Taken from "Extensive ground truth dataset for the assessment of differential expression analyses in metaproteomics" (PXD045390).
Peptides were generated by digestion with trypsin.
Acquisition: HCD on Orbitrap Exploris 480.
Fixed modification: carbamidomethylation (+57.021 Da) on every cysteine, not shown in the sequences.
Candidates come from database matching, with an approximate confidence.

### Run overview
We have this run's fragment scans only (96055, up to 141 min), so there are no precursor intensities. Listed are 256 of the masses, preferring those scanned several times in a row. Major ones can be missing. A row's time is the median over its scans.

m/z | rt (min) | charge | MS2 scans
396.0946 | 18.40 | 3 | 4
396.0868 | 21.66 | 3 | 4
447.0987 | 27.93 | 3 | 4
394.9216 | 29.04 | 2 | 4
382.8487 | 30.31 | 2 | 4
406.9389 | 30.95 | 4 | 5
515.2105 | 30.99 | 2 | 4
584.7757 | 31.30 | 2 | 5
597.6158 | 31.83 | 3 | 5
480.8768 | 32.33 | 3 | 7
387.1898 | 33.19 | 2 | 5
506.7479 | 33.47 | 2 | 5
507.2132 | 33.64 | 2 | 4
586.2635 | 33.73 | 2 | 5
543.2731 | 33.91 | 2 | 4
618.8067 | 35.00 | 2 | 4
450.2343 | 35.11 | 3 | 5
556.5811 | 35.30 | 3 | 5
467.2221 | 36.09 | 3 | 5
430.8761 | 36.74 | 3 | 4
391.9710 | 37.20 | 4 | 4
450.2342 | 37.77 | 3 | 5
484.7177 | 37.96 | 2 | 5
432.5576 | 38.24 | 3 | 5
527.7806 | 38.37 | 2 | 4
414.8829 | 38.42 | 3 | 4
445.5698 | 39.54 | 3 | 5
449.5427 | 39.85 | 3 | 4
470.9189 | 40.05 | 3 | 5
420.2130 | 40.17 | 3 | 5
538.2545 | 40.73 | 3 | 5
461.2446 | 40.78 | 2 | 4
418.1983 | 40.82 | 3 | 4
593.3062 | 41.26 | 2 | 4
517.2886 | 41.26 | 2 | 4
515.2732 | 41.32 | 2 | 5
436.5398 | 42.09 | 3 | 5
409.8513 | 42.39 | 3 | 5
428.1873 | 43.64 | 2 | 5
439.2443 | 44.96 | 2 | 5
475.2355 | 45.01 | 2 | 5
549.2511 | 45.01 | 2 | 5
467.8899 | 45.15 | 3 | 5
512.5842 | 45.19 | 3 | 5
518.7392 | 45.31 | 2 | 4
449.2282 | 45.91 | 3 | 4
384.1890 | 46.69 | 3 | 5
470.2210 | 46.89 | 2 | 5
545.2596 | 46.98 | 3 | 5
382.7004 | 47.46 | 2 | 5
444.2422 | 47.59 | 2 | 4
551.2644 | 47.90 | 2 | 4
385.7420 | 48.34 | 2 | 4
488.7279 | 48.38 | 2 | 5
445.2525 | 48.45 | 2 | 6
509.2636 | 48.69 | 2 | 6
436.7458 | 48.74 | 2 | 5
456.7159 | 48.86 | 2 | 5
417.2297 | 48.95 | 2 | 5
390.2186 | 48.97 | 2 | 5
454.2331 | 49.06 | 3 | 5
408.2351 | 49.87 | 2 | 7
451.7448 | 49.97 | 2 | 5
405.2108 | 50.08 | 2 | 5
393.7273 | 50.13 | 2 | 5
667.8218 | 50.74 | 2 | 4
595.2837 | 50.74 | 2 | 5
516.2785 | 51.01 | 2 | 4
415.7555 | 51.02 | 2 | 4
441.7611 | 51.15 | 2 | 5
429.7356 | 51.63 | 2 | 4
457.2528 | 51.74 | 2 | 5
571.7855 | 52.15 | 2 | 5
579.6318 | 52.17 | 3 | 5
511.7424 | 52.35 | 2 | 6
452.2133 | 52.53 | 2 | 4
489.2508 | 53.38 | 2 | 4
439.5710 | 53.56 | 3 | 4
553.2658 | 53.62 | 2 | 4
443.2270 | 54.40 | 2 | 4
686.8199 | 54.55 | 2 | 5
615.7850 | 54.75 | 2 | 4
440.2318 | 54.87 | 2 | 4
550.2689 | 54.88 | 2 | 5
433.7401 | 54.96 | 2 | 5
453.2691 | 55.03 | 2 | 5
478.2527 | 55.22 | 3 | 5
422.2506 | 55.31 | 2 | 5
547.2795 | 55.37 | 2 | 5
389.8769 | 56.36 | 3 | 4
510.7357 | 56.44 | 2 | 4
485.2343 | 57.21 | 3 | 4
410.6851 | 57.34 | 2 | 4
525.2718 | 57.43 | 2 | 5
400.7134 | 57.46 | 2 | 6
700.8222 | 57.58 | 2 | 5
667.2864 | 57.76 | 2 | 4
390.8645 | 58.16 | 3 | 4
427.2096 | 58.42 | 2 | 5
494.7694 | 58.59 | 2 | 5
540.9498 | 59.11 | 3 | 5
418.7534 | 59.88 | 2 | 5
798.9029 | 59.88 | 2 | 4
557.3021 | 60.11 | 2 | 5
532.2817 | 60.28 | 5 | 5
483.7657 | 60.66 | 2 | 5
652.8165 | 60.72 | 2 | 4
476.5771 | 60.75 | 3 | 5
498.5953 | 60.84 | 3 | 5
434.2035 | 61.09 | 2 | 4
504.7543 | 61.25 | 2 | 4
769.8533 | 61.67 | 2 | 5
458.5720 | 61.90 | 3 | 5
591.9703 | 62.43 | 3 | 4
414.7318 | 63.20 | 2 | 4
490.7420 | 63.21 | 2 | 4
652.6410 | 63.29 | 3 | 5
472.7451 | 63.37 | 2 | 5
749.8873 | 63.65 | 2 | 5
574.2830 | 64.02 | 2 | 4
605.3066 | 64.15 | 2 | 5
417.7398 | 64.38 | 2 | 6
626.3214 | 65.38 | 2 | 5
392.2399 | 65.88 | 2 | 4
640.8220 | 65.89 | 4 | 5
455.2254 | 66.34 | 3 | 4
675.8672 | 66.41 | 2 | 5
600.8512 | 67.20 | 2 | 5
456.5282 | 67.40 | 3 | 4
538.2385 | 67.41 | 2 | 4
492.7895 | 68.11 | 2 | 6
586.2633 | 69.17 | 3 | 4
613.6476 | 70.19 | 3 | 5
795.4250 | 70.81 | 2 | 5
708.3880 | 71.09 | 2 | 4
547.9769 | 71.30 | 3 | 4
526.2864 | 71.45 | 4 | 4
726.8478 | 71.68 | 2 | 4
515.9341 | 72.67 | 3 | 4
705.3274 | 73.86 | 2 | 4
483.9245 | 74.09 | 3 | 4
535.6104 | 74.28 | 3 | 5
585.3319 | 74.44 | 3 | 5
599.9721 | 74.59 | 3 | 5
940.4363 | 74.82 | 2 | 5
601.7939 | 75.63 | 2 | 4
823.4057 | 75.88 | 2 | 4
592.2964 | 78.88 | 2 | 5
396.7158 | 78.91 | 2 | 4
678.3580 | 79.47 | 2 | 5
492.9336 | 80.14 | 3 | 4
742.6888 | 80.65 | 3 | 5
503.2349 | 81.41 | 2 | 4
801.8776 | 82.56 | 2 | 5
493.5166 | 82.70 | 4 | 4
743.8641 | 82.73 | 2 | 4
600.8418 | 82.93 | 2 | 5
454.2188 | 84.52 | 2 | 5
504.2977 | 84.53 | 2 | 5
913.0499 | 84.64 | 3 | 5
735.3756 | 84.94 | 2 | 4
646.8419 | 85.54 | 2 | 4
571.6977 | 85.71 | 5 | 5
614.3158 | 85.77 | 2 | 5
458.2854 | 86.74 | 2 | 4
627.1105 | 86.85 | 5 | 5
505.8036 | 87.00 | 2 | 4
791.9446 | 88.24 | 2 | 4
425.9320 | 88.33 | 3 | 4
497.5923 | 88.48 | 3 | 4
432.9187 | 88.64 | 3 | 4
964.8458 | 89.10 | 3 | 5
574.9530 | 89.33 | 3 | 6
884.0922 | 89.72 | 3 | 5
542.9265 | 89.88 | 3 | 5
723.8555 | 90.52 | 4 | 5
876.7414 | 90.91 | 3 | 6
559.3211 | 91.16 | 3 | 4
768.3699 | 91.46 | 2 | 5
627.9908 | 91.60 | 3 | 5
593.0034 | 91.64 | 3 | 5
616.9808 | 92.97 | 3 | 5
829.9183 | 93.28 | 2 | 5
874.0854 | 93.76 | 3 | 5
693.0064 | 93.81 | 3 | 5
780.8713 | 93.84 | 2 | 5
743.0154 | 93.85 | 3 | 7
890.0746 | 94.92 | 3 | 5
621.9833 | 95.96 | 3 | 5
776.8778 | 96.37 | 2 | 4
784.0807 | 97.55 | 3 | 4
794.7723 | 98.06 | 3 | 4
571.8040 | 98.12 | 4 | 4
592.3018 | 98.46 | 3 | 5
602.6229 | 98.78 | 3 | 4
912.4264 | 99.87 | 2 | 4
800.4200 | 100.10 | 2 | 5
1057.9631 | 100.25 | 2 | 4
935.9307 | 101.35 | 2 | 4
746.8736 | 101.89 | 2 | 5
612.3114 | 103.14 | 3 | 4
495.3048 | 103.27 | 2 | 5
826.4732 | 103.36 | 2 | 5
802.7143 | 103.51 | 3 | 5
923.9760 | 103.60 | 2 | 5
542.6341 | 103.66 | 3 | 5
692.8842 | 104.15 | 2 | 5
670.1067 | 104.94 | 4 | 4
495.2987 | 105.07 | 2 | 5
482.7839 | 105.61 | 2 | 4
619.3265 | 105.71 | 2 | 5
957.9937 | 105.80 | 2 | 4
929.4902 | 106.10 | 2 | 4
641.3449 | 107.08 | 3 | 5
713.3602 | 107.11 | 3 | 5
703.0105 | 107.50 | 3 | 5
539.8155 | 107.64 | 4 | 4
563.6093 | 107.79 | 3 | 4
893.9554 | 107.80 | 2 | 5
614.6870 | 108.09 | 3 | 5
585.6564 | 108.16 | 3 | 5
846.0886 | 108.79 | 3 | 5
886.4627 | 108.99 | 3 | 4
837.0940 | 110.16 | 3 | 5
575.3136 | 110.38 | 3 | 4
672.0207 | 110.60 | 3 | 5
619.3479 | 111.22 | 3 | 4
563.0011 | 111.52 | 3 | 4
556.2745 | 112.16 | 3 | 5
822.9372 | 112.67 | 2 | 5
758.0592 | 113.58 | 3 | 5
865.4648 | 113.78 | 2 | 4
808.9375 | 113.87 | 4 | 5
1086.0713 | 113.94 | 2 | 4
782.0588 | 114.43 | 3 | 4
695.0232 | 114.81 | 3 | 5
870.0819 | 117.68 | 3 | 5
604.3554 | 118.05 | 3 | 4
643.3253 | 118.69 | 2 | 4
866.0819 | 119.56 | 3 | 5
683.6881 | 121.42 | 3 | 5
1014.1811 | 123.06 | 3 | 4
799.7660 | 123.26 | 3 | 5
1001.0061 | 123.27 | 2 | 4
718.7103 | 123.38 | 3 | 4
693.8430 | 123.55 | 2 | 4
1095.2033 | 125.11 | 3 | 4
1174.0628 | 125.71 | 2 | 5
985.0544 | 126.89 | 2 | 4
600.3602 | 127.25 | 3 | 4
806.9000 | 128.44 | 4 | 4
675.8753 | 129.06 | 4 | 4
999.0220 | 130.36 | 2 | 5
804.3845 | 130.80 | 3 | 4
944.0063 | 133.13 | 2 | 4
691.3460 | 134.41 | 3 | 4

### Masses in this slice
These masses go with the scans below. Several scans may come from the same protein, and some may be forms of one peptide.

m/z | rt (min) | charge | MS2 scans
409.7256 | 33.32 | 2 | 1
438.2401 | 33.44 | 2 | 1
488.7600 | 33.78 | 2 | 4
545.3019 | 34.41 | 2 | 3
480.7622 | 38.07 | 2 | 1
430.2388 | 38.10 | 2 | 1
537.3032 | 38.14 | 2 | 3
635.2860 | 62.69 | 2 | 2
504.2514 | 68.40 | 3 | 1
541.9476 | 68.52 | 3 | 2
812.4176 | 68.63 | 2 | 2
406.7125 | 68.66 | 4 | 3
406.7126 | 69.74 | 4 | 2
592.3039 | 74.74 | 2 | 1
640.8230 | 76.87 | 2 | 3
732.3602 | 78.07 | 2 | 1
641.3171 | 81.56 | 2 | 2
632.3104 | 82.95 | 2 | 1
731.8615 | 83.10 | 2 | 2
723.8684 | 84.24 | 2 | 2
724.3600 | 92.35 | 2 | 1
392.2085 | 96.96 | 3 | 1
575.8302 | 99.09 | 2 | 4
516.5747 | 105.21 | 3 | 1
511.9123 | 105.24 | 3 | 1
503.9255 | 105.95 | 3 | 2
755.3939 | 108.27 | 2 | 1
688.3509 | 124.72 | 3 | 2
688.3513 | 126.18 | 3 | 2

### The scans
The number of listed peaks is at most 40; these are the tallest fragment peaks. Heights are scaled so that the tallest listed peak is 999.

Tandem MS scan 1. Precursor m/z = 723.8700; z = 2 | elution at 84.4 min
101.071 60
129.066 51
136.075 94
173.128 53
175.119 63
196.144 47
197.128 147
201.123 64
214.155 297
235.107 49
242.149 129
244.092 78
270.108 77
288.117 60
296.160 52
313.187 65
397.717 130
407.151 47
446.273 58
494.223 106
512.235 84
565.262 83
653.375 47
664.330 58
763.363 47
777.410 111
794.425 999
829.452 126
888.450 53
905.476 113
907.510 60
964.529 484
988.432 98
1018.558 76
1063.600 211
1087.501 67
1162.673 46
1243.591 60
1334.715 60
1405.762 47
Identified fragments:
101.071  a2
129.066  b2
664.330  y6
777.410  y7
888.450  y8-NH3
905.476  y8
1018.558  y9
Matches: {"GAGNEIQLTDGMLK": "highly likely"}
Source protein: UTP--glucose-1-phosphate uridylyltransferase (exoN, Q1MBW3, Rhizobium johnstonii)

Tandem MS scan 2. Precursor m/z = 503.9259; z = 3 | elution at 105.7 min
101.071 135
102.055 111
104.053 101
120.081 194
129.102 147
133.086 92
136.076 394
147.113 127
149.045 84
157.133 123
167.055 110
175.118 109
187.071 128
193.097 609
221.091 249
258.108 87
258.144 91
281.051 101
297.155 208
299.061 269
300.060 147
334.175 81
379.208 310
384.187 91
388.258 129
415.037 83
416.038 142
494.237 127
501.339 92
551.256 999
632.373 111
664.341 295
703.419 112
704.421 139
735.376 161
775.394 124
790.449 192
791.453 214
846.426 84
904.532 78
Identified fragments:
102.055  immonium E
120.081  immonium F
136.076  immonium Y
175.118  y1
187.071  internal GE
193.097  a2
221.091  b2
258.108  internal GEA
334.175  b3
379.208  y3
494.237  y4
551.256  y5
664.341  y6
735.376  y7
775.394  b8
846.426  b9
Matches: {"YGIVGVGEAIGDGFR": "almost certain"}
Source protein: UTP--glucose-1-phosphate uridylyltransferase (exoN, Q1MBW3, Rhizobium johnstonii)
Likely interfering peptide: GYSPAQISAMILQK [z=3] - y1 147.113, y4 501.339, y5 632.373, y6 703.419, y7 790.449

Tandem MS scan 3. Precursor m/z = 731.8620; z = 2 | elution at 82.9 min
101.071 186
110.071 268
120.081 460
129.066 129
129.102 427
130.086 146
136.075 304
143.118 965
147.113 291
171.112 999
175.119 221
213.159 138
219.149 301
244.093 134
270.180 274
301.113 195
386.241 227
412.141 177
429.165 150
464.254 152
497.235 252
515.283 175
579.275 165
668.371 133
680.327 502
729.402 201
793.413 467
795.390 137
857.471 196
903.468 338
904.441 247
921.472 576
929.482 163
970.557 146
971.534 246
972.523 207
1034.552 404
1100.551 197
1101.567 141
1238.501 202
Relative to scan 1, the neutral mass is about 15.98 Da heavier. Shared peaks include scan 1's b2. Shifted by that mass: that scan's y6 to 680.327, y8 to 921.472, y9 to 1034.552.
Identified fragments:
101.071  a2
129.066  b2
129.102  y1-H2O
130.086  y1-NH3
147.113  y1
301.113  internal GNE
412.141  b5-NH3
429.165  b5
464.254  y4
515.283  y5-CH4SO
579.275  y5
680.327  y6
793.413  y7
857.471  y8-CH4SO
903.468  y8-H2O
904.441  y8-NH3
921.472  y8
970.557  y9-CH4SO
1034.552  y9
Matches: {"GAGNEIQLTDGM[Oxidation]LK": "almost certain"}
Source protein: UTP--glucose-1-phosphate uridylyltransferase (exoN, Q1MBW3, Rhizobium johnstonii)

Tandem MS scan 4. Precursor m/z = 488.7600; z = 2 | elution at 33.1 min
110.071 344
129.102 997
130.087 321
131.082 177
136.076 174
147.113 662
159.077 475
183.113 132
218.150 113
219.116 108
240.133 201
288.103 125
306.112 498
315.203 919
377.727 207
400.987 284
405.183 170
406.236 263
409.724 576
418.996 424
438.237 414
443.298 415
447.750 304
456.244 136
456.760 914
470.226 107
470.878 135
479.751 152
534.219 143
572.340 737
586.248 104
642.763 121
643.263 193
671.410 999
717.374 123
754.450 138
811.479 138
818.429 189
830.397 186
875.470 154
Identified fragments:
129.102  y1-H2O
130.087  y1-NH3
131.082  a2
147.113  y1
159.077  b2
218.150  y2
288.103  b3-H2O
306.112  b3
315.203  y3
377.727  y7-CH4SO^2
405.183  b4
406.236  y8-CH4SO^2
409.724  y7^2
438.237  y8^2
443.298  y4
456.760  precursor-CH4SO^2
470.226  b5-CH4SO
479.751  precursor-H2O^2
534.219  b5
572.340  y5
671.410  y6
754.450  y7-CH4SO
830.397  b8
875.470  y8
Matches: {"TGM[Oxidation]VEKPAK": "almost certain"}
Source protein: UTP--glucose-1-phosphate uridylyltransferase (exoN, Q1MBW3, Rhizobium johnstonii)

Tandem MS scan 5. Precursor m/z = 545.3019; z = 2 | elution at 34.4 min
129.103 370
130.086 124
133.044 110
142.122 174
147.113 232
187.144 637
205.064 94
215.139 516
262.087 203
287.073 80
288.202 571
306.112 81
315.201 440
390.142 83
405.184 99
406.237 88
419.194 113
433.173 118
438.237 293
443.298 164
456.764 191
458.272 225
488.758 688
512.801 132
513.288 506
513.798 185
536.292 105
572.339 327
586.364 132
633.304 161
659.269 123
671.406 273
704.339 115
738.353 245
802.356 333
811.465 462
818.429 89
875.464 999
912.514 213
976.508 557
Compared with scan 4, the neutral mass is about 113.08 Da heavier. The peaks in common include scan 4's y1, y3, y4, y5, y6, y8 and y8^2. Shifted by that mass: scan 4's b3 to 419.194 (b4 here).
Identified fragments:
129.103  y1-H2O
130.086  y1-NH3
147.113  y1
187.144  a2
205.064  internal GM[Oxidation]
215.139  b2
306.112  internal TGM[Oxidation]
315.201  y3
406.237  y8-CH4SO^2
419.194  b4
433.173  internal GM[Oxidation]VE
438.237  y8^2
443.298  y4
488.758  y9^2
536.292  precursor-H2O^2
572.339  y5
671.406  y6
811.465  y8-CH4SO
875.464  y8
912.514  y9-CH4SO
976.508  y9
Matches: {"ITGM[Oxidation]VEKPAK": "almost certain"}
Source protein: UTP--glucose-1-phosphate uridylyltransferase (exoN, Q1MBW3, Rhizobium johnstonii)

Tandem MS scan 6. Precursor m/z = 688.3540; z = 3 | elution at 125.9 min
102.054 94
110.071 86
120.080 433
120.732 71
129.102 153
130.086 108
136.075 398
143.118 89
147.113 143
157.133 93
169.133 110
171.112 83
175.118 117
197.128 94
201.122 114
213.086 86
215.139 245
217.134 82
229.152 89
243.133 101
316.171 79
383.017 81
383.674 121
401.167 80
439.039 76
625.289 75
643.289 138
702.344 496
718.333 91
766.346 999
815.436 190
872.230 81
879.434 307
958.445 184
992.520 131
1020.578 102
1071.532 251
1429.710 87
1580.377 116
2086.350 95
Identified fragments:
102.054  a1
120.080  immonium F
129.102  y1-H2O
130.086  y1-NH3
147.113  y1
213.086  internal PD
215.139  a2
243.133  b2
383.674  y6^2
401.167  internal VGDE
625.289  b6-H2O
643.289  b6
702.344  y6-CH4SO
766.346  y6
815.436  y7-CH4SO
879.434  y7
958.445  b9
992.520  y8
1071.532  b10
Matches: {"EIVGDEPFALLLPDM[Oxidation]IM[Oxidation]K": "highly likely"}
Source protein: UTP--glucose-1-phosphate uridylyltransferase (exoN, Q1MBW3, Rhizobium johnstonii)

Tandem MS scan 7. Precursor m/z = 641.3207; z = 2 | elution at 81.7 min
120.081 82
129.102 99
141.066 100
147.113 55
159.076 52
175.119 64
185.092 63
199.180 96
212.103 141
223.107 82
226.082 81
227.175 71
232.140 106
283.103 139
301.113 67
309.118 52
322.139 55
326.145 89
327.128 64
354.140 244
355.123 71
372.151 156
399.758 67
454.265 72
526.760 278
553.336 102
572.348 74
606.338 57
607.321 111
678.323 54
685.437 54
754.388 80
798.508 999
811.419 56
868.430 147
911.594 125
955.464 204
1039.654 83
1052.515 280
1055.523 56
Identified fragments:
120.081  immonium F
141.066  b2-H2O
159.076  b2
175.119  y1
212.103  b3-H2O
232.140  y2
526.760  y9^2
607.321  y5
754.388  y6
868.430  y7
955.464  y8
1052.515  y9
Matches: {"GTAPSNFFIN[Deamidated]GR": "more likely than not"}
Source protein: UTP--glucose-1-phosphate uridylyltransferase (exoN, Q1MBW3, Rhizobium johnstonii), if the peptide is right

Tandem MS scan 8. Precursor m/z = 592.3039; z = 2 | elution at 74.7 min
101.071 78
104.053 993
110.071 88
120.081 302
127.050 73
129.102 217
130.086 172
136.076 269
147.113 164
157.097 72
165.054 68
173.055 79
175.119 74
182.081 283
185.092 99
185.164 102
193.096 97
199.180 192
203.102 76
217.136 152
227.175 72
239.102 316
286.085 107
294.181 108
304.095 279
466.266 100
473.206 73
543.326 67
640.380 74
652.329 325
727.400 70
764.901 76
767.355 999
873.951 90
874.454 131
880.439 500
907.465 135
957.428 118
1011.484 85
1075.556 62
Identified fragments:
101.071  immonium Q
120.081  immonium F
136.076  immonium Y
182.081  y1
199.180  a2
227.175  b2
239.102  y2
727.400  b6
957.428  y8
Matches: {"LLKEQDFAGY": "highly likely"}
Source protein: UTP--glucose-1-phosphate uridylyltransferase (exoN, Q1MBW3, Rhizobium johnstonii)

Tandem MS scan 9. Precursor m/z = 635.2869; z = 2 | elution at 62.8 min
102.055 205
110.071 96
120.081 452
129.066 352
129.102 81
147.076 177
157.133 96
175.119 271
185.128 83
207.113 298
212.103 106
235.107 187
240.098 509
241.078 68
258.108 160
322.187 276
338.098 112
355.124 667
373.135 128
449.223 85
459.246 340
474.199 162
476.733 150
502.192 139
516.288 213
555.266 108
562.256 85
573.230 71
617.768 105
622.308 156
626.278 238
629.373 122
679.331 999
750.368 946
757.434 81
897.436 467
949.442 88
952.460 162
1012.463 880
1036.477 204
Identified fragments:
102.055  a1
110.071  immonium H
120.081  immonium F
129.066  internal AG
175.119  y1
240.098  b2-H2O
258.108  b2
322.187  y2
355.124  b3-H2O
373.135  b3
449.223  y7^2
459.246  y3
502.192  b4-H2O
562.256  y9-NH3^2
573.230  b5-H2O
622.308  y4
626.278  precursor-H2O^2
679.331  y5
750.368  y6
897.436  y7
1012.463  y8
Matches: {"EQDFAGYHFR": "almost certain"}
Source protein: UTP--glucose-1-phosphate uridylyltransferase (exoN, Q1MBW3, Rhizobium johnstonii)

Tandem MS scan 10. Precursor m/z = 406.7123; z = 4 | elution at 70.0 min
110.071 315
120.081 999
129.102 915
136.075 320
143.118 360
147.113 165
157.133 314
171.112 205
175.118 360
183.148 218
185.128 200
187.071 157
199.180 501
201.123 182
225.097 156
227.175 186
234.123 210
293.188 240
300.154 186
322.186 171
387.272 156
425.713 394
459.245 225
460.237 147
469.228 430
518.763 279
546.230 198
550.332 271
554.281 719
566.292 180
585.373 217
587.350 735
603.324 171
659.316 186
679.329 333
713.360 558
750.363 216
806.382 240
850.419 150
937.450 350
Compared with scan 9, this peptide measures about 354.26 Da heavier. Recurring here: that scan's y1, y2, y3, y5 and y6.
Identified fragments:
110.071  immonium H
120.081  immonium F
136.075  immonium Y
175.118  y1
199.180  a2
227.175  b2
322.186  y2
459.245  y3
679.329  y5
750.363  y6
Matches: {"LLKEQDFAGYHFR": "almost certain"}
Source protein: UTP--glucose-1-phosphate uridylyltransferase (exoN, Q1MBW3, Rhizobium johnstonii)
Likely interfering peptide: IGEIFIDM[Oxidation]HK [z=3] - y1 147.113, b2 171.112, b3 300.154, y4 546.230, y5 659.316, y6 806.382

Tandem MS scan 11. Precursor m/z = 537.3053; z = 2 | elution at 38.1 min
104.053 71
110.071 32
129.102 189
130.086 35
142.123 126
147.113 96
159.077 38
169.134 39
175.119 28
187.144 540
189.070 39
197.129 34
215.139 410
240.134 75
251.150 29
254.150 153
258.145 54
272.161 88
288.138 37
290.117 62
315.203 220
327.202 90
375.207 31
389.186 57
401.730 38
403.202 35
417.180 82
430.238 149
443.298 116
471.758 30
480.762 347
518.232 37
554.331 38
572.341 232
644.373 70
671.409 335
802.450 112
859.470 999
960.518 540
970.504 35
Against scan 5, the neutral mass is about 15.99 Da lighter. Recurring here: that scan's b2, y1, y3, y4, y5 and y6. Moved by the same mass, divided by the ion's charge: that scan's b4 to 403.202, y8 to 859.470, y8^2 to 430.238, y9 to 960.518, y9^2 to 480.762.
Identified fragments:
104.053  immonium M
129.102  y1-H2O
130.086  y1-NH3
147.113  y1
159.077  internal TG
187.144  a2
189.070  internal GM
197.129  b2-H2O
215.139  b2
240.134  internal EK-H2O
254.150  b3-H2O
258.145  internal EK
272.161  b3
288.138  internal GMV
290.117  internal TGM
315.203  y3
327.202  y6-H2O^2
375.207  a4
389.186  internal TGMV
401.730  y7^2
403.202  b4
417.180  internal GMVE
430.238  y8^2
443.298  y4
471.758  y9-H2O^2
480.762  y9^2
554.331  y5-H2O
572.341  y5
671.409  y6
802.450  y7
859.470  y8
960.518  y9
Matches: {"ITGMVEKPAK": "almost certain"}
Source protein: UTP--glucose-1-phosphate uridylyltransferase (exoN, Q1MBW3, Rhizobium johnstonii)

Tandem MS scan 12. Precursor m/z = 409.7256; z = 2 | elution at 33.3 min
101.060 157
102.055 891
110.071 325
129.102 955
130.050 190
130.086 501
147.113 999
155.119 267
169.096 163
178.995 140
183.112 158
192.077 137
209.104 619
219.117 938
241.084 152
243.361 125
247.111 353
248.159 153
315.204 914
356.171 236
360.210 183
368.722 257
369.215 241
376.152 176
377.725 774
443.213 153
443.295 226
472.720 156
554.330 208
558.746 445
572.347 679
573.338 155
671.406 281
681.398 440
Relative to scan 4, the neutral mass is about 158.07 Da lighter. Shared peaks include that scan's y1, y3, y4, y5 and y6. Shifted by that mass: that scan's b4 to 247.111 (b2 here), b5 to 376.152 (b3 here).
Identified fragments:
102.055  immonium E
129.102  y1-H2O
130.086  y1-NH3
147.113  y1
169.096  internal PA
183.112  b2-CH4SO
219.117  a2
247.111  b2
315.204  y3
376.152  b3
377.725  precursor-CH4SO^2
443.295  y4
554.330  y5-H2O
572.347  y5
671.406  y6
Matches: {"M[Oxidation]VEKPAK": "almost certain"}
Source protein: UTP--glucose-1-phosphate uridylyltransferase (exoN, Q1MBW3, Rhizobium johnstonii)

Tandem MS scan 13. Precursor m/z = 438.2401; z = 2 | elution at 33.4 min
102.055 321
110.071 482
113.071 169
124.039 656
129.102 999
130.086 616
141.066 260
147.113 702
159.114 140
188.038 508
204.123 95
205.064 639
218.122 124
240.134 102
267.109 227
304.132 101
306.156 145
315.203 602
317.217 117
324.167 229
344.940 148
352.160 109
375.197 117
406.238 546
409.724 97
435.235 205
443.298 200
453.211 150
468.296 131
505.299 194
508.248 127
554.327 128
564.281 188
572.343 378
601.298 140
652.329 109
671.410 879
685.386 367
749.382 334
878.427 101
Against scan 12, this peptide measures about 57.03 Da heavier. Shared peaks include that scan's y1, y3, y4, y5 and y6. Moved by the same mass: scan 12's b2 to 304.132 (b3 here).
Identified fragments:
102.055  immonium E
129.102  y1-H2O
130.086  y1-NH3
141.066  b2-CH4SO
147.113  y1
205.064  b2
240.134  b3-CH4SO
304.132  b3
315.203  y3
406.238  precursor-CH4SO^2
409.724  y7^2
443.298  y4
554.327  y5-H2O
572.343  y5
671.410  y6
Matches: {"GM[Oxidation]VEKPAK": "highly likely"}
Source protein: UTP--glucose-1-phosphate uridylyltransferase (exoN, Q1MBW3, Rhizobium johnstonii)

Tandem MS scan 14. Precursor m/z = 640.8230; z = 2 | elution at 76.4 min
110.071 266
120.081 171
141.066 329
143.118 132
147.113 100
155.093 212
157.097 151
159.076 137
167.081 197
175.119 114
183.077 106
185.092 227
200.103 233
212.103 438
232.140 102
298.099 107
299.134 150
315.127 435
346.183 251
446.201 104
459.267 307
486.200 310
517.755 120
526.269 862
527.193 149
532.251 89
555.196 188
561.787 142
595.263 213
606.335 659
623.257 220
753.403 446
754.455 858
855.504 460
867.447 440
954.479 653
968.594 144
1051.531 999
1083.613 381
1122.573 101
Identified fragments:
120.081  immonium F
141.066  b2-H2O
157.097  internal PS-CO
159.076  b2
167.081  internal PS-H2O
175.119  y1
185.092  internal PS
212.103  b3-H2O
232.140  y2
299.134  internal PSN
346.183  y3
446.201  internal PSNF
459.267  y4
517.755  y9-NH3^2
526.269  y9^2
561.787  y10^2
606.335  y5
753.403  y6
867.447  y7
954.479  y8
1051.531  y9
1122.573  y10
Matches: {"GTAPSNFFINGR": "almost certain"}
Source protein: UTP--glucose-1-phosphate uridylyltransferase (exoN, Q1MBW3, Rhizobium johnstonii)

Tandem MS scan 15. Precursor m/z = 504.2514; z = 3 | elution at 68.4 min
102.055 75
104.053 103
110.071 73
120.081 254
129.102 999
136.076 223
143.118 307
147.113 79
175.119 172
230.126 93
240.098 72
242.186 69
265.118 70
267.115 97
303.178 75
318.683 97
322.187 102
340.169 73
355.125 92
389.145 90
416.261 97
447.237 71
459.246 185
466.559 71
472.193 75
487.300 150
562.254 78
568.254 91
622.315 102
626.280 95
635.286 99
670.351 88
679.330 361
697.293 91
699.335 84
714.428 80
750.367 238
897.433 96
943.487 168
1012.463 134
Against scan 10, this peptide measures about 113.09 Da lighter. Shared peaks include scan 10's y1, y2, y3, y5 and y6.
Identified fragments:
102.055  immonium E
110.071  immonium H
120.081  immonium F
136.076  immonium Y
175.119  y1
230.126  y3^2
242.186  b2
322.187  y2
340.169  y5^2
459.246  y3
466.559  y11^3
562.254  y9-NH3^2
622.315  y4
626.280  y10-H2O^2
635.286  y10^2
679.330  y5
699.335  y11^2
750.367  y6
897.433  y7
1012.463  y8
Matches: {"LKEQDFAGYHFR": "almost certain"}
Source protein: UTP--glucose-1-phosphate uridylyltransferase (exoN, Q1MBW3, Rhizobium johnstonii)

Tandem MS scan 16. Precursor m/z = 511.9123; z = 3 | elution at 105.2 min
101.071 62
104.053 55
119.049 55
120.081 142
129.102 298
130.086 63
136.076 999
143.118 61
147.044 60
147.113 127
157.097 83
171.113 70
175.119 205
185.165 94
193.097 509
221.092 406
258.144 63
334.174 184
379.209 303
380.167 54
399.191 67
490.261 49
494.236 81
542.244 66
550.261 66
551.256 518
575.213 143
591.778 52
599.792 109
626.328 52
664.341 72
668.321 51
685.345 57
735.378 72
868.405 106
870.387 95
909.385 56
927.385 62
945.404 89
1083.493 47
Relative to scan 2, this peptide measures about 23.96 Da heavier. The peaks in common include scan 2's b2, b3, y1, y3, y4, y5, y6 and y7. Shifted by that mass: scan 2's b9 to 870.387.
Identified fragments:
120.081  immonium F
129.102  internal VG-CO
136.076  immonium Y
143.118  internal GI-CO
157.097  internal VG
171.113  internal GI
175.119  y1
193.097  a2
221.092  b2
334.174  b3
379.209  y3
490.261  b5
494.236  y4
542.244  y11-H2O^2
551.256  y5
591.778  y12-H2O^2
664.341  y6
735.378  y7
870.387  b9
927.385  y9-H2O
945.404  y9
Matches: {"YGIVGVGEAIGDGFR with an aluminium ion in place of three protons (+23.958 Da) (unlocalised)": "highly likely"}
Source protein: UTP--glucose-1-phosphate uridylyltransferase (exoN, Q1MBW3, Rhizobium johnstonii)

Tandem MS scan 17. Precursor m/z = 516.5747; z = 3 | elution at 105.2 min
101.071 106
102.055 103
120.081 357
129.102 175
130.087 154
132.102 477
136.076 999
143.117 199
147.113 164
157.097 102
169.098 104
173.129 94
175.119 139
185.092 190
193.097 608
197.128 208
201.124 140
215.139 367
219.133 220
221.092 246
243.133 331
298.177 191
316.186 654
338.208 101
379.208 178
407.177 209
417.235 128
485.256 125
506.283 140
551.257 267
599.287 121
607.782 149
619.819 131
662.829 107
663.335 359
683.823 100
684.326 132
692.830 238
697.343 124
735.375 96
Compared with scan 2, this peptide measures about 37.95 Da heavier. Shared peaks include that scan's b2, y1, y3, y5 and y7.
Identified fragments:
120.081  immonium F
136.076  immonium Y
175.119  y1
193.097  a2
221.092  b2
379.208  y3
551.257  y5
607.782  y12^2
683.823  y14-H2O^2
684.326  y14-H2O^2+i
692.830  y14^2
735.375  y7
Matches: {"YGIVGVGEAIGDGFR with a calcium ion in place of two protons (+37.947 Da); the site is not settled": "highly likely"}
Source protein: UTP--glucose-1-phosphate uridylyltransferase (exoN, Q1MBW3, Rhizobium johnstonii)

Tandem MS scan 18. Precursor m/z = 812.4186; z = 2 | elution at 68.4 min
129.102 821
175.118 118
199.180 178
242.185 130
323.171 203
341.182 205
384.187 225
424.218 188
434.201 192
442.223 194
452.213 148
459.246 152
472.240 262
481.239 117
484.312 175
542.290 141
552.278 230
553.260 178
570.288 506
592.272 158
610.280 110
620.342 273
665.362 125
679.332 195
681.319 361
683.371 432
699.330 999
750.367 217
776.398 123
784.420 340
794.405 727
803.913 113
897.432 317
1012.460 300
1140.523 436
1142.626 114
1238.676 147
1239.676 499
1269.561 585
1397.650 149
The same neutral mass as scan 10, in a different charge state, but 2 min earlier. Recurring here: scan 10's y1, y3, y5 and y6.
Identified fragments:
175.118  y1
199.180  a2
442.223  y3-NH3
459.246  y3
484.312  b4
679.332  y5
699.330  y11^2
750.367  y6
803.913  precursor-NH3^2
897.432  y7
1012.460  y8
1140.523  y9
1269.561  y10
1397.650  y11
Matches: {"LLKEQDFAGYHFR": "almost certain"}
Source protein: UTP--glucose-1-phosphate uridylyltransferase (exoN, Q1MBW3, Rhizobium johnstonii)

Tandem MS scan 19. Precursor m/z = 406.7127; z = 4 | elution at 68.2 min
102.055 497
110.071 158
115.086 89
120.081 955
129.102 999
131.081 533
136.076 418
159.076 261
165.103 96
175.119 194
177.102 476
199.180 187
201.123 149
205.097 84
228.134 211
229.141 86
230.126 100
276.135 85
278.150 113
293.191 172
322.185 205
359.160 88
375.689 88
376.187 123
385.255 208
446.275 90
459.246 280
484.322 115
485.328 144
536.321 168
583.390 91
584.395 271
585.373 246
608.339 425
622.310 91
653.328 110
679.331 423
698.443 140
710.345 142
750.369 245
Same neutral mass as scan 18, in a different charge state and at about the same time. The peaks in common include that scan's y1, y3, y5 and y6.
Identified fragments:
102.055  immonium E
110.071  immonium H
120.081  immonium F
136.076  immonium Y
175.119  y1
199.180  a2
230.126  y3^2
276.135  internal FAG
322.185  y2
375.689  y6^2
459.246  y3
622.310  y4
679.331  y5
750.369  y6
Matches: {"LLKEQDFAGYHFR": "almost certain"}
Source protein: UTP--glucose-1-phosphate uridylyltransferase (exoN, Q1MBW3, Rhizobium johnstonii)

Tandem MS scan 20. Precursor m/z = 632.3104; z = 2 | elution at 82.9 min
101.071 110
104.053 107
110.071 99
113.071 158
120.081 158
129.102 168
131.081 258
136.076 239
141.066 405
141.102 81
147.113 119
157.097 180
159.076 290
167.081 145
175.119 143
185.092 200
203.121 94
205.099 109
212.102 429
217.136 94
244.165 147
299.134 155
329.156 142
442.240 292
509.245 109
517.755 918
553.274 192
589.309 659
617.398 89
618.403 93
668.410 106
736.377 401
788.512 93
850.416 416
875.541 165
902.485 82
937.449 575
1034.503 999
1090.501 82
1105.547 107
Compared with scan 14, this peptide measures about 17.03 Da lighter. The peaks in common include scan 14's b2 and y1. Shifted by that mass: scan 14's y3 to 329.156, y4 to 442.240, y5 to 589.309, y6 to 736.377, y7 to 850.416.
Identified fragments:
120.081  immonium F
131.081  a2
141.066  b2-H2O
157.097  internal PS-CO
159.076  b2
167.081  internal PS-H2O
175.119  y1
185.092  internal PS
212.102  b3-H2O
299.134  internal PSN
329.156  y3
442.240  y4
509.245  y9-NH3^2
517.755  y9^2
553.274  y10^2
589.309  y5
736.377  y6
850.416  y7
937.449  y8
1034.503  y9
1105.547  y10
Matches: {"GTAPSNFFIN[Ammonia-loss]GR": "more likely than not"}
Source protein: UTP--glucose-1-phosphate uridylyltransferase (exoN, Q1MBW3, Rhizobium johnstonii), if the peptide is right

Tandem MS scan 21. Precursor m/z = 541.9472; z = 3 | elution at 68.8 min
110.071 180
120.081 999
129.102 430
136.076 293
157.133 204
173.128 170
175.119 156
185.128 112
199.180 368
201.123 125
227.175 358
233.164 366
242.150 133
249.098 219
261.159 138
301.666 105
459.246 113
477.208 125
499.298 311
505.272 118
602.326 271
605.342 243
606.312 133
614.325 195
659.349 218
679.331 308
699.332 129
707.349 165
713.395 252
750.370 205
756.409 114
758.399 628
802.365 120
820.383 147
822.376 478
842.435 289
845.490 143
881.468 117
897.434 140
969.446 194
The same neutral mass as scan 10, at another charge. Recurring here: that scan's b2, y1, y3, y5 and y6.
Identified fragments:
110.071  immonium H
120.081  immonium F
136.076  immonium Y
175.119  y1
199.180  a2
227.175  b2
459.246  y3
679.331  y5
699.332  y11^2
750.370  y6
897.434  y7
Matches: {"LLKEQDFAGYHFR": "almost certain"}
Source protein: UTP--glucose-1-phosphate uridylyltransferase (exoN, Q1MBW3, Rhizobium johnstonii)

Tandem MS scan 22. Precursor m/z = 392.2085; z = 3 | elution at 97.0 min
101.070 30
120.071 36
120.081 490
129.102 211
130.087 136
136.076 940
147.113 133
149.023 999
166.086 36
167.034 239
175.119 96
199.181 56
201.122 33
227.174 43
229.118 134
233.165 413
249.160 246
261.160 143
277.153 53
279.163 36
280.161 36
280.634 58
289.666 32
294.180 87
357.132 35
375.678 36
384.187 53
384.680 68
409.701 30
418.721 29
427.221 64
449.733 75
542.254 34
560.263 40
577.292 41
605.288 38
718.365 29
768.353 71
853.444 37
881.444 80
Identified fragments:
101.070  immonium Q
120.081  immonium F
129.102  y1-H2O
130.087  y1-NH3
136.076  immonium Y
147.113  y1
199.181  internal IL-CO
227.174  internal IL
233.165  internal IF-CO
249.160  a2
261.160  internal IF
277.153  b2
280.634  y4^2
294.180  y2
384.187  y6-H2O^2
384.680  y6-NH3^2
449.733  y7^2
542.254  y4-H2O
560.263  y4
768.353  b6
881.444  b7
Matches: {"YILQPEIFK with an aluminium ion in place of three protons (+23.958 Da) (unlocalised)": "highly likely"}
Source protein: UTP--glucose-1-phosphate uridylyltransferase (exoN, Q1MBW3, Rhizobium johnstonii)

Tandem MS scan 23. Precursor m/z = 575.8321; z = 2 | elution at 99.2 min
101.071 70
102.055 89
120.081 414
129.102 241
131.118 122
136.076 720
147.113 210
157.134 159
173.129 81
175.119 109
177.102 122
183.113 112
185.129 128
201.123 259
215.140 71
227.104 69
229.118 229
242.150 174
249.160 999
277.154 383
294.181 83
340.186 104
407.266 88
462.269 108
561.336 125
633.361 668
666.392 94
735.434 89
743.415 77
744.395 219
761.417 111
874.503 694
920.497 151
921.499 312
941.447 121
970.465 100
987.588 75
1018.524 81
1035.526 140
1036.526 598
Relative to scan 22, this peptide measures about 23.95 Da lighter. The peaks in common include that scan's b2, y1 and y2. Moved by the same mass: that scan's b6 to 744.395.
Identified fragments:
101.071  immonium Q
102.055  immonium E
120.081  immonium F
129.102  y1-H2O
136.076  immonium Y
147.113  y1
227.104  internal PE
242.150  internal LQ
249.160  a2
277.154  b2
294.181  y2
340.186  internal PEI
407.266  y3
633.361  y5
743.415  y6-H2O
744.395  b6
761.417  y6
874.503  y7
987.588  y8
Matches: {"YILQPEIFK": "almost certain"}
Source protein: UTP--glucose-1-phosphate uridylyltransferase (exoN, Q1MBW3, Rhizobium johnstonii)

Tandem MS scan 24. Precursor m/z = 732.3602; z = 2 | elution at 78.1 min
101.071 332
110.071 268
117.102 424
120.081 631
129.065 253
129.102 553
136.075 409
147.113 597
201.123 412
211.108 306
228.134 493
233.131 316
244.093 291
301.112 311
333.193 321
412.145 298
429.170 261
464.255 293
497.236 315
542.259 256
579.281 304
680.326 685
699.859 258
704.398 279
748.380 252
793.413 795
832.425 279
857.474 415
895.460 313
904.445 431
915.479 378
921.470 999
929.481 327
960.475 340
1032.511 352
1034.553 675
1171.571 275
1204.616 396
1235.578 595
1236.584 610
Identified fragments:
101.071  a2
129.065  b2
129.102  y1-H2O
147.113  y1
301.112  internal GNE
412.145  b5-NH3
429.170  b5
464.255  y4
542.259  b6
579.281  y5
680.326  y6
699.859  precursor-CH4SO^2
793.413  y7
857.474  y8-CH4SO
904.445  y8-NH3
921.470  y8
1034.553  y9
Matches: {"GAGNEIQLTDGM[Oxidation]LK as its M+1 isotope": "more likely than not", "GAGN[Deamidated]EIQLTDGM[Oxidation]LK": "less likely"}
Source protein: UTP--glucose-1-phosphate uridylyltransferase (exoN, Q1MBW3, Rhizobium johnstonii)

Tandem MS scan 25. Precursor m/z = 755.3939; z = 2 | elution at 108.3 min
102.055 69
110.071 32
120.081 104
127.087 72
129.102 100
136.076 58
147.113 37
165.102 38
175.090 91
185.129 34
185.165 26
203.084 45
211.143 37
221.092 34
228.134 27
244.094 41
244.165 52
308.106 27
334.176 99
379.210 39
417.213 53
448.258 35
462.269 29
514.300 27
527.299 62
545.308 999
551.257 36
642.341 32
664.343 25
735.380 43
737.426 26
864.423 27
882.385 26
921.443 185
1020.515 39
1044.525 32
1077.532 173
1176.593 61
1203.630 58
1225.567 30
The same neutral mass as scan 2, at another charge, but 3 min later. Shared peaks include that scan's b2, b3, y3, y5, y6 and y7.
Identified fragments:
102.055  immonium E
120.081  immonium F
136.076  immonium Y
203.084  b2-H2O
221.092  b2
334.176  b3
379.210  y3
551.257  y5
664.343  y6
735.380  y7
864.423  y8
921.443  y9
1020.515  y10
1077.532  y11
1176.593  y12
Matches: {"YGIVGVGEAIGDGFR": "highly likely"}
Source protein: UTP--glucose-1-phosphate uridylyltransferase (exoN, Q1MBW3, Rhizobium johnstonii)

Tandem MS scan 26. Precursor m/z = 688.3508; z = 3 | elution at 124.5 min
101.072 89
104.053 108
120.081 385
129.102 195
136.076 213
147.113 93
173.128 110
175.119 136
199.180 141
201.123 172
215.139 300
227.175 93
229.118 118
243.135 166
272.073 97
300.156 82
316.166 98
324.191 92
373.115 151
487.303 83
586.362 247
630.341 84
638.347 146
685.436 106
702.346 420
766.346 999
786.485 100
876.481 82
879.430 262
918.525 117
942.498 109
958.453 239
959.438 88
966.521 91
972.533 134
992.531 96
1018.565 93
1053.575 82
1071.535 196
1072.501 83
Same precursor as scan 6. Shared peaks include scan 6's b2, b9, b10, y1, y6 and y7.
Identified fragments:
104.053  immonium M
120.081  immonium F
129.102  y1-H2O
147.113  y1
199.180  internal LL-CO
215.139  a2
227.175  internal LL
243.135  b2
316.166  internal PFA
324.191  b3-H2O
702.346  y6-CH4SO
766.346  y6
879.430  y7
958.453  b9
1071.535  b10
Matches: {"EIVGDEPFALLLPDM[Oxidation]IM[Oxidation]K": "highly likely"}
Source protein: UTP--glucose-1-phosphate uridylyltransferase (exoN, Q1MBW3, Rhizobium johnstonii)

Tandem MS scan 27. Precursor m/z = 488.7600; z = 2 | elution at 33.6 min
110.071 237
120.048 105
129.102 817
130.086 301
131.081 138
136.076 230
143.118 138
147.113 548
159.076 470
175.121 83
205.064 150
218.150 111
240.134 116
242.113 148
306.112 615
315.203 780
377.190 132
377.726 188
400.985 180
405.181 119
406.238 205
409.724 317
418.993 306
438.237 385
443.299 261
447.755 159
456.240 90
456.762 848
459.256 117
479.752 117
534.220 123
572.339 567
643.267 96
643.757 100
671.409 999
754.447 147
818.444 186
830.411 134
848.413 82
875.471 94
Same precursor as scan 4 and at about the same time. The peaks in common include scan 4's y2, y3, y4, y5, y6, y7^2, y8 and y8^2.
Identified fragments:
129.102  y1-H2O
130.086  y1-NH3
131.081  a2
147.113  y1
159.076  b2
205.064  internal GM[Oxidation]
218.150  y2
242.113  b3-CH4SO
306.112  b3
315.203  y3
377.726  y7-CH4SO^2
405.181  b4
406.238  y8-CH4SO^2
409.724  y7^2
438.237  y8^2
443.299  y4
456.762  precursor-CH4SO^2
479.752  precursor-H2O^2
534.220  b5
572.339  y5
671.409  y6
754.447  y7-CH4SO
818.444  y7
830.411  b8
875.471  y8
Matches: {"TGM[Oxidation]VEKPAK": "almost certain"}
Source protein: UTP--glucose-1-phosphate uridylyltransferase (exoN, Q1MBW3, Rhizobium johnstonii)

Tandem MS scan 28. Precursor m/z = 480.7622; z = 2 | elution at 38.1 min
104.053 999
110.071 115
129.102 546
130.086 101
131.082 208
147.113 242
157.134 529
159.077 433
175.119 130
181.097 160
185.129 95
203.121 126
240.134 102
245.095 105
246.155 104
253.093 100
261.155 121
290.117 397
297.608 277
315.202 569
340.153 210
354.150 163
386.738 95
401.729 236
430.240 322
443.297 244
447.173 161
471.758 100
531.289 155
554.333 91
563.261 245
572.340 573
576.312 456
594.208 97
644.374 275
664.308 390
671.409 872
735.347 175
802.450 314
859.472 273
Relative to scan 4, this peptide measures about 16.00 Da lighter. Recurring here: that scan's b2, y1, y3, y4, y5 and y6. Moved by the same mass, divided by the ion's charge: that scan's b3 to 290.117, y7^2 to 401.729, y8 to 859.472, y8^2 to 430.240.
Identified fragments:
104.053  immonium M
129.102  y1-H2O
130.086  y1-NH3
131.082  a2
147.113  y1
159.077  b2
290.117  b3
315.202  y3
401.729  y7^2
430.240  y8^2
443.297  y4
471.758  precursor-H2O^2
554.333  y5-H2O
572.340  y5
671.409  y6
802.450  y7
859.472  y8
Matches: {"TGMVEKPAK": "almost certain"}
Source protein: UTP--glucose-1-phosphate uridylyltransferase (exoN, Q1MBW3, Rhizobium johnstonii)

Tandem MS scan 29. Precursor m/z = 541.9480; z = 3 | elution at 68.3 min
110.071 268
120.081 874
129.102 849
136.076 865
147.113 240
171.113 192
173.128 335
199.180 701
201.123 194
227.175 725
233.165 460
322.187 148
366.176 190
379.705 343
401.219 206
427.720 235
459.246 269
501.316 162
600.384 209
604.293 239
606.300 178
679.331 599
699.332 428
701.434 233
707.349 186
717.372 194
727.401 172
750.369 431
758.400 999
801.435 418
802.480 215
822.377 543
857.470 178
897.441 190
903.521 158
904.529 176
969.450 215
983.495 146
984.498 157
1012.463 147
The same neutral mass as scan 18, at another charge and at about the same time. Shared peaks include that scan's y3, y5, y6, y7, y8 and y11^2.
Identified fragments:
110.071  immonium H
120.081  immonium F
136.076  immonium Y
199.180  a2
227.175  b2
322.187  y2
459.246  y3
679.331  y5
699.332  y11^2
727.401  b6
750.369  y6
897.441  y7
1012.463  y8
Matches: {"LLKEQDFAGYHFR": "almost certain"}
Source protein: UTP--glucose-1-phosphate uridylyltransferase (exoN, Q1MBW3, Rhizobium johnstonii)
Likely interfering peptide: LSYGHVTAPGIYTTTVTRPK [z=4] - y1 147.113, b2 201.123, y4 501.316, y5 600.384, y6 701.434, y7 802.480, y8 903.521, b10 983.495

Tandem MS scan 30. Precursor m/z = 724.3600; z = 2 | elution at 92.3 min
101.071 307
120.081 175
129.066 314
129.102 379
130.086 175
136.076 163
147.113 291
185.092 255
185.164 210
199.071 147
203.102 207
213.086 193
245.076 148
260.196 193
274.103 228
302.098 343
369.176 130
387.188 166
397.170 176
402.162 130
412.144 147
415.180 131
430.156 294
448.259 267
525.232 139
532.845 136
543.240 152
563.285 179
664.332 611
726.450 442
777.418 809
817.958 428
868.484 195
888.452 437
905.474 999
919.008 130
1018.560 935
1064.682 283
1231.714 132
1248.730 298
Relative to scan 1, the neutral mass is about 0.98 Da heavier. The peaks in common include scan 1's b2, y6, y7, y8 and y9.
Identified fragments:
101.071  a2
129.066  b2
129.102  y1-H2O
130.086  y1-NH3
147.113  y1
245.076  internal N[Deamidated]E
260.196  y2
274.103  internal TDG
302.098  internal GN[Deamidated]E
387.188  internal LTDG
402.162  a5
412.144  b5-H2O
415.180  internal GN[Deamidated]EI
430.156  b5
448.259  y4
525.232  b6-H2O
543.240  b6
563.285  y5
664.332  y6
777.418  y7
888.452  y8-NH3
905.474  y8
1018.560  y9
Matches: {"GAGN[Deamidated]EIQLTDGMLK": "highly likely"}
Source protein: UTP--glucose-1-phosphate uridylyltransferase (exoN, Q1MBW3, Rhizobium johnstonii)

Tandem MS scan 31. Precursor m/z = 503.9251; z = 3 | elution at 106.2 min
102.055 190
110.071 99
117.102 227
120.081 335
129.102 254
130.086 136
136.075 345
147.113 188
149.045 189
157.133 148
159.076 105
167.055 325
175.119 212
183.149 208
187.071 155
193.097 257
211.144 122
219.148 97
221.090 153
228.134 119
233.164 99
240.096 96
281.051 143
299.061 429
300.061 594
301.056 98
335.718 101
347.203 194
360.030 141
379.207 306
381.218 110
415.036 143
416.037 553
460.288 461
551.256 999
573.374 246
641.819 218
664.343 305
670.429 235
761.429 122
The same precursor as scan 2. The peaks in common include scan 2's b2, y1, y3, y5 and y6.
Identified fragments:
102.055  immonium E
120.081  immonium F
136.075  immonium Y
175.119  y1
193.097  a2
221.090  b2
379.207  y3
551.256  y5
664.343  y6
Matches: {"YGIVGVGEAIGDGFR": "highly likely"}
Source protein: UTP--glucose-1-phosphate uridylyltransferase (exoN, Q1MBW3, Rhizobium johnstonii)

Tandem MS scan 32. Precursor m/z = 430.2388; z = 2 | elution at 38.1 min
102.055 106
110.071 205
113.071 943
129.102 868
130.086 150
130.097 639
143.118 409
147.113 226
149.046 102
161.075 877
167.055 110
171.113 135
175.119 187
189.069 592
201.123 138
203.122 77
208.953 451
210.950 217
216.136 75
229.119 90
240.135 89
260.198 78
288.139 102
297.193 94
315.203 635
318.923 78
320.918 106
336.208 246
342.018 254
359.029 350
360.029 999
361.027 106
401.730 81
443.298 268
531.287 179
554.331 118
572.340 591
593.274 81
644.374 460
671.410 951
Relative to scan 13, this peptide measures about 16.00 Da lighter. Recurring here: that scan's y1, y3, y4, y5 and y6. Shifted by that mass, divided by the ion's charge: scan 13's y7^2 to 401.730.
Identified fragments:
102.055  immonium E
129.102  y1-H2O
130.086  y1-NH3
147.113  y1
161.075  a2
189.069  b2
201.123  y2-NH3
288.139  b3
297.193  y3-H2O
315.203  y3
336.208  y6^2
401.730  y7^2
443.298  y4
554.331  y5-H2O
572.340  y5
671.410  y6
Matches: {"GMVEKPAK": "almost certain"}
Source protein: UTP--glucose-1-phosphate uridylyltransferase (exoN, Q1MBW3, Rhizobium johnstonii)

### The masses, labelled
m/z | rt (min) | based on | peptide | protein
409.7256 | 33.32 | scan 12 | M[Oxidation]VEKPAK | exoN
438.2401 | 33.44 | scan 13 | GM[Oxidation]VEKPAK | exoN
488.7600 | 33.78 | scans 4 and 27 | TGM[Oxidation]VEKPAK | exoN
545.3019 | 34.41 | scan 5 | ITGM[Oxidation]VEKPAK | exoN
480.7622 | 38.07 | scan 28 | TGMVEKPAK | exoN
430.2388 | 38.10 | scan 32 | GMVEKPAK | exoN
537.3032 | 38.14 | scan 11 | ITGMVEKPAK | exoN
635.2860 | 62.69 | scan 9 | EQDFAGYHFR | exoN
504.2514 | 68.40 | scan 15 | LKEQDFAGYHFR | exoN
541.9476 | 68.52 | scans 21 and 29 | LLKEQDFAGYHFR | exoN
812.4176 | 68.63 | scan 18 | LLKEQDFAGYHFR | exoN
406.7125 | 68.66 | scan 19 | LLKEQDFAGYHFR | exoN
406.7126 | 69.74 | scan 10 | LLKEQDFAGYHFR | exoN
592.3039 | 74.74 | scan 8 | LLKEQDFAGY | exoN
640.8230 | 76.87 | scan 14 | GTAPSNFFINGR | exoN
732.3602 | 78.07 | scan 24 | GAGNEIQLTDGM[Oxidation]LK as its M+1 isotope (uncertain) | exoN
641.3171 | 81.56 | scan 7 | GTAPSNFFIN[Deamidated]GR (uncertain) | exoN, if the peptide is right
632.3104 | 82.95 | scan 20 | GTAPSNFFIN[Ammonia-loss]GR (uncertain) | exoN, if the peptide is right
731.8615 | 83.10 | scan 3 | GAGNEIQLTDGM[Oxidation]LK | exoN
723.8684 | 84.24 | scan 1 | GAGNEIQLTDGMLK | exoN
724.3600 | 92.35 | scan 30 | GAGN[Deamidated]EIQLTDGMLK | exoN
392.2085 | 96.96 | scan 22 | YILQPEIFK with an aluminium ion in place of three protons (+23.958 Da); the site is not settled | exoN
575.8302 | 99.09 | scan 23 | YILQPEIFK | exoN
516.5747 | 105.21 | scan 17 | YGIVGVGEAIGDGFR and a calcium ion in place of two protons (+37.947 Da), position not fixed by the fragments | exoN
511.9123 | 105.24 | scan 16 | YGIVGVGEAIGDGFR with an aluminium ion in place of three protons (+23.958 Da); the site is not settled | exoN
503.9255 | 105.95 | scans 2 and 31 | YGIVGVGEAIGDGFR | exoN
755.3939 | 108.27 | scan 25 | YGIVGVGEAIGDGFR | exoN
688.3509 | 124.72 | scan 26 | EIVGDEPFALLLPDM[Oxidation]IM[Oxidation]K | exoN
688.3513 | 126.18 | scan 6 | EIVGDEPFALLLPDM[Oxidation]IM[Oxidation]K | exoN

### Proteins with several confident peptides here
- Scans 1, 2, 3, 4, 5, 6, 8, 9, 10, 11, 12, 13, 14, 15, 16, 17, 18, 19, 21, 22, 23, 24, 25, 26, 27, 28, 29, 30, 31 and 32: 13 peptides of UTP--glucose-1-phosphate uridylyltransferase (exoN, Q1MBW3, Rhizobium johnstonii). These scans cover residues 123-140, 174-219 and 227-253 of its 295 residues. Scans 7 and 20 may belong here too.